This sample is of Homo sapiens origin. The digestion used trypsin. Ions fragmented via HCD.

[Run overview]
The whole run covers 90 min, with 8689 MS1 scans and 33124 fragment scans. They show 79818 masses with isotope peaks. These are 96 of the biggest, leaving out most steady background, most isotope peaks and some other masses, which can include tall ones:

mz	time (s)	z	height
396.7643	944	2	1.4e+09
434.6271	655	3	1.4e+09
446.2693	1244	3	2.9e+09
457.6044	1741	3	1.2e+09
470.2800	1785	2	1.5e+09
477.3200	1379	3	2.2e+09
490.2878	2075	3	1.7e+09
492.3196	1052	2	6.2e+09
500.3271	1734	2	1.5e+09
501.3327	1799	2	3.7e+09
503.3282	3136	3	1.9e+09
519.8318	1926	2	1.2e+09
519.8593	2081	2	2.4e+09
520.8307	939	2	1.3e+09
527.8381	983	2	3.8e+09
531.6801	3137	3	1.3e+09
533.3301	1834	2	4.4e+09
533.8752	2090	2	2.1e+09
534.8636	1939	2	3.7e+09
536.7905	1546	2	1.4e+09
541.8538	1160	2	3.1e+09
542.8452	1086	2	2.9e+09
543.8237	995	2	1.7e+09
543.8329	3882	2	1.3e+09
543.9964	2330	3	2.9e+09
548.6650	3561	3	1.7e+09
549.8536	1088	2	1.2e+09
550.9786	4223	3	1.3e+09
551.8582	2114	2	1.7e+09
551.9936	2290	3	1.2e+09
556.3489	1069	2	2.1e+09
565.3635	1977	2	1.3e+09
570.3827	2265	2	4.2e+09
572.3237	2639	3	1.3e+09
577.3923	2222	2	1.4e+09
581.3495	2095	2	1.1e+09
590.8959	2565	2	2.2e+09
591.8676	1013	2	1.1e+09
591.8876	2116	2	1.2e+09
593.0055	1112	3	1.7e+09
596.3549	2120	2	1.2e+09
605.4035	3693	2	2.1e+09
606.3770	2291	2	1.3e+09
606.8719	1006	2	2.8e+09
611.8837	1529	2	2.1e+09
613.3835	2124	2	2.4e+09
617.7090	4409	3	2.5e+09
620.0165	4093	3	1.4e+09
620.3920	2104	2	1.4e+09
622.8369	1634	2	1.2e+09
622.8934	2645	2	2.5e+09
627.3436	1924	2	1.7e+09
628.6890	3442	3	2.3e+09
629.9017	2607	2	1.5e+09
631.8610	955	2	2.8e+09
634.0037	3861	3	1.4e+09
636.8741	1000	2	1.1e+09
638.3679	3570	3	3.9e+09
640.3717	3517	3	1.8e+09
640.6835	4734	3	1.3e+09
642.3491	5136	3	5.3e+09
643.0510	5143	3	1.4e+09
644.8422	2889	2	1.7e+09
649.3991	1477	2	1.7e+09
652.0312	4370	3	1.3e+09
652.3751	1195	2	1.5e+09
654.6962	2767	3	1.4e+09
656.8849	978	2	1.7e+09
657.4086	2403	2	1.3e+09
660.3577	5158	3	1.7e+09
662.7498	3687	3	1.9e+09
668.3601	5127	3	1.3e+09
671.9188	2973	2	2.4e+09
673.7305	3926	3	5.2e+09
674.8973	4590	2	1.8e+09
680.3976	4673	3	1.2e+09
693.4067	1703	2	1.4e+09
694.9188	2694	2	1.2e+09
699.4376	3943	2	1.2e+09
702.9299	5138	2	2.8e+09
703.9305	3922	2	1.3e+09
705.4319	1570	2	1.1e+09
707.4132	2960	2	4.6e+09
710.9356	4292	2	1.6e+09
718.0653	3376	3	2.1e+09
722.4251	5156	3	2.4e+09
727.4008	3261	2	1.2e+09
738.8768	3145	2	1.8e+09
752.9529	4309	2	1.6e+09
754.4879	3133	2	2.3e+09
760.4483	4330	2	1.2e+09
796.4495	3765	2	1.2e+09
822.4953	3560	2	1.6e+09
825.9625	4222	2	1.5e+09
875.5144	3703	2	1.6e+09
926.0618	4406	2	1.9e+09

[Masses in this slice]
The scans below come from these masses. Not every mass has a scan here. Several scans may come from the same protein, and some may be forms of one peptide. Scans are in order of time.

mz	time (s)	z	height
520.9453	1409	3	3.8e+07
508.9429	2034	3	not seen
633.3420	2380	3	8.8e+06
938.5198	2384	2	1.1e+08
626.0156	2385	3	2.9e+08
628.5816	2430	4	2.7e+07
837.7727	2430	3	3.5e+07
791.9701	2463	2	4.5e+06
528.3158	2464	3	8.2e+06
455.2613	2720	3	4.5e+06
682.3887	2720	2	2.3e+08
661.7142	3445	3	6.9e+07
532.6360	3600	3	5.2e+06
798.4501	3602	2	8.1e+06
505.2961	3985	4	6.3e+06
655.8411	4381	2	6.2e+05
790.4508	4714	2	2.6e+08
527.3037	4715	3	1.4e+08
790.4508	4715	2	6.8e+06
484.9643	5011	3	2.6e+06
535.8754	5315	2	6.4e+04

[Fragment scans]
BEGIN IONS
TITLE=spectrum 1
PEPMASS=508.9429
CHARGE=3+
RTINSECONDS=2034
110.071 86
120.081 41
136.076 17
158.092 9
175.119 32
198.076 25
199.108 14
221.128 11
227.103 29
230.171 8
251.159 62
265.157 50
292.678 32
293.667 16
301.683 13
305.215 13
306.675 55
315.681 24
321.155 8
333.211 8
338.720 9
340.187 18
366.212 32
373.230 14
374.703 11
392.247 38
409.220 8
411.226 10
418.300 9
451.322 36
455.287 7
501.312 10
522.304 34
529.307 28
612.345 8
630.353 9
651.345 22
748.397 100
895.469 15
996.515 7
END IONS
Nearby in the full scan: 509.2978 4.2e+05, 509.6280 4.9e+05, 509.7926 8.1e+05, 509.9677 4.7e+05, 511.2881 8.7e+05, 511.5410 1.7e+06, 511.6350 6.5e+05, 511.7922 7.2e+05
Rank 1: (+304.21)-SHTFPELAYR - very high
Protein: Phenylalanine--tRNA ligase beta subunit (FARSB, Q9NSD9)
Ion assignments: 748.40: y6, 110.07: H immonium, 306.68: b3-18(2+), 265.16: b2(2+), 120.08: F immonium, 392.25: b1, 522.30: y4, 175.12: y1, 227.10: internal PE, 529.31: b2, 315.68: b3(2+), 651.35: y5, 340.19: internal PEL, 136.08: Y immonium, 895.47: y7, 199.11: internal PE-28, 305.22: cleaved tag, 374.70: y6(2+), 501.31: a2, 411.23: internal PELA, 630.35: b3, 158.09: y1-17, 321.16: y2-17, 612.35: b3-18, 409.22: y3, 996.52: y8

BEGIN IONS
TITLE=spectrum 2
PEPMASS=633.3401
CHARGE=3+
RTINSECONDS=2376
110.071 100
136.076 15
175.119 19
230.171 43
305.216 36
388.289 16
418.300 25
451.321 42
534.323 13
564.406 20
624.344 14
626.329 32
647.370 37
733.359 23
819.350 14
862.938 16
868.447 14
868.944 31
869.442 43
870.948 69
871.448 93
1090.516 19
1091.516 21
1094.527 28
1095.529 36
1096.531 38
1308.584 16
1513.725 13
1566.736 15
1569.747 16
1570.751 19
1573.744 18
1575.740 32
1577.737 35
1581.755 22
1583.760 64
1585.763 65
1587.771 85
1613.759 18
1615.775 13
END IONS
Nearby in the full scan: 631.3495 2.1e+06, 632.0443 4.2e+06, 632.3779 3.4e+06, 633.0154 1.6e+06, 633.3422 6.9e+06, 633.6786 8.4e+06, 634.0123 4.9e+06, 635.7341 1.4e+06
Rank 1: no reliable match

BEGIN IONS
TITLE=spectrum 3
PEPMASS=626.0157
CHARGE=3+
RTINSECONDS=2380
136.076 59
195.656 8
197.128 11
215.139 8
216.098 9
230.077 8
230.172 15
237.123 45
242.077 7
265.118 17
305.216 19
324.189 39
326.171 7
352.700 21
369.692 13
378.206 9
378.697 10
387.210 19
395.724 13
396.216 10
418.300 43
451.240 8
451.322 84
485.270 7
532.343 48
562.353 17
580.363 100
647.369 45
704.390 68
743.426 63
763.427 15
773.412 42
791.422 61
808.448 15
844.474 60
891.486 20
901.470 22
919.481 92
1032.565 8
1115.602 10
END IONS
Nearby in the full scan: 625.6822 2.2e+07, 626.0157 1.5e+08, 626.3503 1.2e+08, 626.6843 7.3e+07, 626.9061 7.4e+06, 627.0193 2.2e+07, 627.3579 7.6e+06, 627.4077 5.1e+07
Rank 1: (+304.21)-LNDGSQITYEK(+304.21) - very high
Protein: Apoptosis-inducing factor 1, mitochondrial (AIFM1, O95831)
Ion assignments: 580.36: y2, 919.48: b6, 451.32: y1, 704.39: b4, 743.43: y3, 791.42: b5, 844.47: y4, 136.08: Y immonium, 532.34: b2, 237.12: internal TY-28, 647.37: b3, 418.30: b1, 773.41: b5-18, 901.47: b6-18, 891.49: a6, 305.22: cleaved tag, 265.12: internal TY, 562.35: y2-18, 763.43: a5, 197.13: internal IT-18, 1115.60: b8-18, 216.10: internal SQ, 378.21: internal ITY, 215.14: internal IT, 230.08: internal ND, 1032.57: b7

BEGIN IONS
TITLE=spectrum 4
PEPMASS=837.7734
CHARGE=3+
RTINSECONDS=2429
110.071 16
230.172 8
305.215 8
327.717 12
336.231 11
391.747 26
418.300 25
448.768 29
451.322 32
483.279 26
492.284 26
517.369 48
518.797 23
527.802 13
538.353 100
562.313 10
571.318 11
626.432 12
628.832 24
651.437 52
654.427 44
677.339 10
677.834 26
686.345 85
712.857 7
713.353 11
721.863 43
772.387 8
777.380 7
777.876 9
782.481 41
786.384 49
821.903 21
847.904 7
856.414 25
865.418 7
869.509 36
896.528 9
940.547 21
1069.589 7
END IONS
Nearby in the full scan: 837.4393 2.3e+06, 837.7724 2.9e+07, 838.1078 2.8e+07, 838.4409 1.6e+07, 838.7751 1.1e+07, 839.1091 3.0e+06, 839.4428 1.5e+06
Rank 1: (+304.21)-LVHQNSASDDAEASMISK(+304.21) - very high
Protein: Cullin-1 (CUL1, Q13616)
Ion assignments: 538.35: y2, 686.35: b10(2+), 651.44: y3, 786.38: b12(2+), 517.37: b2, 654.43: b3, 721.86: b11(2+), 782.48: b4, 869.51: y5, 451.32: y1, 448.77: b5(2+), 391.75: b4(2+), 483.28: b6-18(2+), 677.83: b10-17(2+), 492.28: b6(2+), 856.41: b14-18(2+), 418.30: b1, 628.83: b9(2+), 518.80: b7-18(2+), 940.55: y6, 821.90: b13(2+), 110.07: H immonium, 527.80: b7(2+), 327.72: b3(2+), 626.43: a3, 713.35: b11-17(2+), 571.32: b8(2+), 677.34: b10-18(2+), 562.31: b8-18(2+), 777.88: b12-17(2+), 896.53: b5, 305.22: cleaved tag, 1069.59: y7, 777.38: b12-18(2+), 712.86: b11-18(2+), 865.42: b14(2+)

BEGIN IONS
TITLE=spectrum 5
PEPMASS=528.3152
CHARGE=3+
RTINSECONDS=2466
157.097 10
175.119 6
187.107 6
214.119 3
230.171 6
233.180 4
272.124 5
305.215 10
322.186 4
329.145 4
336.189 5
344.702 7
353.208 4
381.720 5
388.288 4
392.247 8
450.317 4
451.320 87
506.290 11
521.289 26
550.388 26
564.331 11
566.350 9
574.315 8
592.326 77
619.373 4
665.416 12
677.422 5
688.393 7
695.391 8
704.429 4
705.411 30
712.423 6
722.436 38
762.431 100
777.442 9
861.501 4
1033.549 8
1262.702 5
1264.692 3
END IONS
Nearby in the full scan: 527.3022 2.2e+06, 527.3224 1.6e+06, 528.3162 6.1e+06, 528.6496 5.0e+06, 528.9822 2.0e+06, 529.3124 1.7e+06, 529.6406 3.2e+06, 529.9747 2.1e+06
Rank 1: (+304.21)-SEALGVGDVK(+304.21) - very high
Protein: Testin (TES, Q9UGI8)
Ion assignments: 762.43: b5, 451.32: y1, 592.33: b3, 722.44: y4, 705.41: b4, 550.39: y2, 521.29: b2, 665.42: y3, 564.33: a3, 157.10: internal GV, 305.22: cleaved tag, 574.32: b3-18, 1033.55: b8, 392.25: b1, 272.12: internal VGD, 861.50: b6, 329.15: internal GVGD, 704.43: y4-18, 353.21: y4-17(2+), 214.12: internal GVG

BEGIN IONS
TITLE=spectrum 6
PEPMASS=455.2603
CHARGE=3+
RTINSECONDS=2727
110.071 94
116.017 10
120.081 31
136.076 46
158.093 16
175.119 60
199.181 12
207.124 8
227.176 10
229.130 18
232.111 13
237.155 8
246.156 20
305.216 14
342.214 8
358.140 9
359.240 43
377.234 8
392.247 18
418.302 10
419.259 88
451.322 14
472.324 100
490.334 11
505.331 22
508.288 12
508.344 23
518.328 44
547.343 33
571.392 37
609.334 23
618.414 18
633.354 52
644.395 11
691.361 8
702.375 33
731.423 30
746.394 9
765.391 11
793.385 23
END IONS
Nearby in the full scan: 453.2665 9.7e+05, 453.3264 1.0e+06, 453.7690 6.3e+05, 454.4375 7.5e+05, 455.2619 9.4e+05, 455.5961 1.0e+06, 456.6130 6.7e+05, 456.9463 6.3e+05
Rank 1: (+304.21)-NVDC(+57.02)VLLAR - very high
Protein: S-methyl-5'-thioadenosine phosphorylase (MTAP, Q13126)
Ion assignments: 472.32: y4, 419.26: b1, 175.12: y1, 633.35: b3, 518.33: b2, 359.24: y3, 571.39: y5, 731.42: y6, 793.39: b4, 246.16: y2, 229.13: y2-17, 158.09: y1-17, 305.22: cleaved tag, 199.18: internal LL-28, 765.39: a4, 490.33: a2, 227.18: internal LL, 342.21: y3-17

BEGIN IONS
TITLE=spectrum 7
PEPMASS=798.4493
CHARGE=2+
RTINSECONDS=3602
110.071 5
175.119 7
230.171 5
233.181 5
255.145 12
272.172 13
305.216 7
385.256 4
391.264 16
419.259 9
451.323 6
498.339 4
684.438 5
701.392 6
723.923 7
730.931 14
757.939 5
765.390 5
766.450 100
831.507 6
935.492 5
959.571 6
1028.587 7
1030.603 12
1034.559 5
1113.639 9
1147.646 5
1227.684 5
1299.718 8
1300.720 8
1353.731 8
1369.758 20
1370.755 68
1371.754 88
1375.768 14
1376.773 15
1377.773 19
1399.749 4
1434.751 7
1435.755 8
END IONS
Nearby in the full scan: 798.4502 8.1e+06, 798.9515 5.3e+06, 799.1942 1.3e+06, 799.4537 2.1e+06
Rank 1: (+304.21)-NM(+15.99)AQFSVLLPR - very high
Protein: S-methyl-5'-thioadenosine phosphorylase (MTAP, Q13126)
Ion assignments: 766.45: precursor-64(2+), 391.26: a1, 272.17: y2, 255.15: y2-17, 1030.60: y9, 419.26: b1, 1113.64: y10-64, 175.12: y1, 305.22: cleaved tag, 959.57: y8, 831.51: y7, 701.39: b4-64, 1034.56: b7-64, 1147.65: b8-64, 935.49: b6-64, 765.39: b4, 684.44: y6, 498.34: y4, 385.26: y3

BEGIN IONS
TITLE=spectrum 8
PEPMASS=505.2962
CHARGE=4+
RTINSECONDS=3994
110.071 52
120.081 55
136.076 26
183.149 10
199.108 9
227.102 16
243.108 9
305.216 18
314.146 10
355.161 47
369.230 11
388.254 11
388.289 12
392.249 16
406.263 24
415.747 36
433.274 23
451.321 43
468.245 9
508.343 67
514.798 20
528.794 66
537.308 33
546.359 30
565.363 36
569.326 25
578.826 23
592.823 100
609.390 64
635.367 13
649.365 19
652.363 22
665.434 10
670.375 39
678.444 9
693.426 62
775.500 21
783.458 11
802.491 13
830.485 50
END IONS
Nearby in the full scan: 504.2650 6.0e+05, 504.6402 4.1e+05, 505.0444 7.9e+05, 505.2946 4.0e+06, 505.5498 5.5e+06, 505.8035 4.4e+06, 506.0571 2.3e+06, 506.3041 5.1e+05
Rank 1: (+304.21)-TYTIANQFPLNK(+304.21) - very high
Protein: Phenylalanine--tRNA ligase beta subunit (FARSB, Q9NSD9)
Ion assignments: 120.08: F immonium, 451.32: y1, 670.38: b3, 565.36: y2, 136.08: Y immonium, 569.33: b2, 406.26: b1, 652.36: b3-18, 775.50: y4, 305.22: cleaved tag, 783.46: b4, 388.25: y4(2+), 314.15: internal ANQ, 678.44: y3

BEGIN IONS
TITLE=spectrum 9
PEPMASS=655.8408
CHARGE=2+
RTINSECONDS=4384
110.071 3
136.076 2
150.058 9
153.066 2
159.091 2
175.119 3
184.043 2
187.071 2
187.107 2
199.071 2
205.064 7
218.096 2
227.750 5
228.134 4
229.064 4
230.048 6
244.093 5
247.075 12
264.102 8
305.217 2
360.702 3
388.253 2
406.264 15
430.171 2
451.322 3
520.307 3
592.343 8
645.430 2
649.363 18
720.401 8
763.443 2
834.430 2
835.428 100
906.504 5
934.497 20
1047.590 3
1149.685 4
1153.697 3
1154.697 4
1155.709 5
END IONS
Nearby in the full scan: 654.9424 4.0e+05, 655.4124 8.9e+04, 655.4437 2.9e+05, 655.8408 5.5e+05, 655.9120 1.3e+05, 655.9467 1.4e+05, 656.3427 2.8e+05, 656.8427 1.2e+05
Rank 1: (+304.21)-TWGADVINM - very high
Protein: S-methyl-5'-thioadenosine phosphorylase (MTAP, Q13126)
Ion assignments: 835.43: b5, 934.50: b6, 649.36: b3, 406.26: b1, 247.08: y2-17, 150.06: y1, 264.10: y2, 592.34: b2, 720.40: b4, 906.50: a6, 244.09: internal GAD, 228.13: internal IN, 1047.59: b7, 159.09: W immonium, 430.17: internal WGAD, 305.22: cleaved tag, 187.07: internal AD

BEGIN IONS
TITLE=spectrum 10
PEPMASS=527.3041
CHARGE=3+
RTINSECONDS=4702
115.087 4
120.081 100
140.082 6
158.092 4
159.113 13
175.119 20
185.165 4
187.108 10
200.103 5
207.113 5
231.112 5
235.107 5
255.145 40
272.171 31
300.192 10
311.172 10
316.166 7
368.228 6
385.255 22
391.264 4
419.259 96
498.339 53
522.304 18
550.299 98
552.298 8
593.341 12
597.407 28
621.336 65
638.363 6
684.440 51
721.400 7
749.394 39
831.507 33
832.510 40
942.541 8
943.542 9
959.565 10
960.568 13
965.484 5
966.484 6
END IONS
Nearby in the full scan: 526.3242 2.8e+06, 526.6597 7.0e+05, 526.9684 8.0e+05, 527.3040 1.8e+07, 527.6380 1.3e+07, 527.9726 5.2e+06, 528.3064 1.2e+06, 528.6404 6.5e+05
Relative to scan 7, the neutral mass is about 15.99 Da lighter. Recurring here: scan 7's b1, y1, y2, y3, y4, y6, y7 and y8. Moved by the same mass: that scan's b4 to 749.39.
Rank 1: (+304.21)-NMAQFSVLLPR - very high
Protein: S-methyl-5'-thioadenosine phosphorylase (MTAP, Q13126)
Ion assignments: 120.08: F immonium, 550.30: b2, 419.26: b1, 621.34: b3, 498.34: y4, 684.44: y6, 255.15: y2-17, 749.39: b4, 831.51: y7, 272.17: y2, 597.41: y5, 385.26: y3, 175.12: y1, 522.30: a2, 159.11: internal SV-28, 593.34: a3, 959.57: y8, 187.11: internal SV, 300.19: internal SVL, 943.54: y8-17+i, 942.54: y8-17, 721.40: a4, 966.48: b6-18+i, 368.23: y3-17, 200.10: internal AQ, 965.48: b6-18, 235.11: internal FS, 207.11: internal FS-28, 158.09: y1-17, 391.26: a1

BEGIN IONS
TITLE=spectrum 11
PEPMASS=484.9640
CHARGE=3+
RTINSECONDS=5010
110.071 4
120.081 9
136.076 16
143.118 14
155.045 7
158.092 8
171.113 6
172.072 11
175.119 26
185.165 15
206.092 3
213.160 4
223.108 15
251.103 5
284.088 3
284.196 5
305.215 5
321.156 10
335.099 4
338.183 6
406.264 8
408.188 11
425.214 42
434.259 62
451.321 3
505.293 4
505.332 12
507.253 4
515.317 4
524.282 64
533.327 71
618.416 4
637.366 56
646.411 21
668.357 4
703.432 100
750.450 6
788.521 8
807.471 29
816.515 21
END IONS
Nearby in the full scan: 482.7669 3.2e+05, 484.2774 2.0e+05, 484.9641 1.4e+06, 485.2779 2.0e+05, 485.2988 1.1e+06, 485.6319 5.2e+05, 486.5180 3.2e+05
Rank 1: (+304.21)-EVLGILVSYR - very high
Protein: Beta-arrestin-2 (ARRB2, P32121)
Ion assignments: 703.43: b4, 533.33: b2, 524.28: y4, 434.26: b1, 637.37: y5, 425.21: y3, 807.47: y7, 175.12: y1, 646.41: b3, 816.52: b5, 136.08: Y immonium, 223.11: internal SY-28, 185.17: internal VL-28, 143.12: internal LG-28, 505.33: a2, 408.19: y3-17, 321.16: y2-17, 788.52: a5, 406.26: a1, 158.09: y1-17, 750.45: y6, 338.18: y2, 171.11: internal LG, 251.10: internal SY, 284.20: internal LGI, 305.22: cleaved tag, 213.16: internal VL, 618.42: a3, 515.32: b2-18, 507.25: y4-17

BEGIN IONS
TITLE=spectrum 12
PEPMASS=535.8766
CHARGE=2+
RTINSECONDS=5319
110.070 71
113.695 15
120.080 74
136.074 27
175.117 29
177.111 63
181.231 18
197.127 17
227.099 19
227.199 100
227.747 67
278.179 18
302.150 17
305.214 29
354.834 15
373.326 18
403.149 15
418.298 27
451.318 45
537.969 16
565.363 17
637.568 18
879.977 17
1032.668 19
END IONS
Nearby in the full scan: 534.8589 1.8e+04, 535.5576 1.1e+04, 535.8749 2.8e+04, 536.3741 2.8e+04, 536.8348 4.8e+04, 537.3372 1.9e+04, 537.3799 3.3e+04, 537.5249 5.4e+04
Rank 1: not identified

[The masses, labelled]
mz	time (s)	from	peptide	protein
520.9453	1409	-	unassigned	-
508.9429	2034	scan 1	(+304.21)-SHTFPELAYR	FARSB
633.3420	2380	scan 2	unassigned	-
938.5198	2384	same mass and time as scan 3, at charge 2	(+304.21)-LNDGSQITYEK(+304.21)	AIFM1
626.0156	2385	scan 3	(+304.21)-LNDGSQITYEK(+304.21)	AIFM1
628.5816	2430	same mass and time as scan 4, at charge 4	(+304.21)-LVHQNSASDDAEASMISK(+304.21)	CUL1
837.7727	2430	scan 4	(+304.21)-LVHQNSASDDAEASMISK(+304.21)	CUL1
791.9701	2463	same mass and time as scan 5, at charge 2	(+304.21)-SEALGVGDVK(+304.21)	TES
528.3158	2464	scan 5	(+304.21)-SEALGVGDVK(+304.21)	TES
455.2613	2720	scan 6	(+304.21)-NVDC(+57.02)VLLAR	MTAP
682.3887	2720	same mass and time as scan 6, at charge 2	(+304.21)-NVDC(+57.02)VLLAR	MTAP
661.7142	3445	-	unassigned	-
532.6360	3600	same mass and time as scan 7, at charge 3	(+304.21)-NM(+15.99)AQFSVLLPR	MTAP
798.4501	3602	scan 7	(+304.21)-NM(+15.99)AQFSVLLPR	MTAP
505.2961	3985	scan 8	(+304.21)-TYTIANQFPLNK(+304.21)	FARSB
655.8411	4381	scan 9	(+304.21)-TWGADVINM	MTAP
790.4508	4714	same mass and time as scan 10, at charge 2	(+304.21)-NMAQFSVLLPR	MTAP
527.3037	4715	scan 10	(+304.21)-NMAQFSVLLPR	MTAP
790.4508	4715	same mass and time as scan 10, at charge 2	(+304.21)-NMAQFSVLLPR	MTAP
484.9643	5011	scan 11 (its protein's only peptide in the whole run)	(+304.21)-EVLGILVSYR	ARRB2 (rests on one peptide)
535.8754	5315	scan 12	unassigned	-

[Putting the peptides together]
- Scans 1 and 8: 2 peptides of Phenylalanine--tRNA ligase beta subunit (FARSB, Q9NSD9). These scans cover residues 296-305 and 384-395 of its 589 residues.
- Scans 6, 7, 9 and 10: 3 peptides of S-methyl-5'-thioadenosine phosphorylase (MTAP, Q13126). These scans cover residues 52-60, 188-196 and 272-282 of its 283 residues.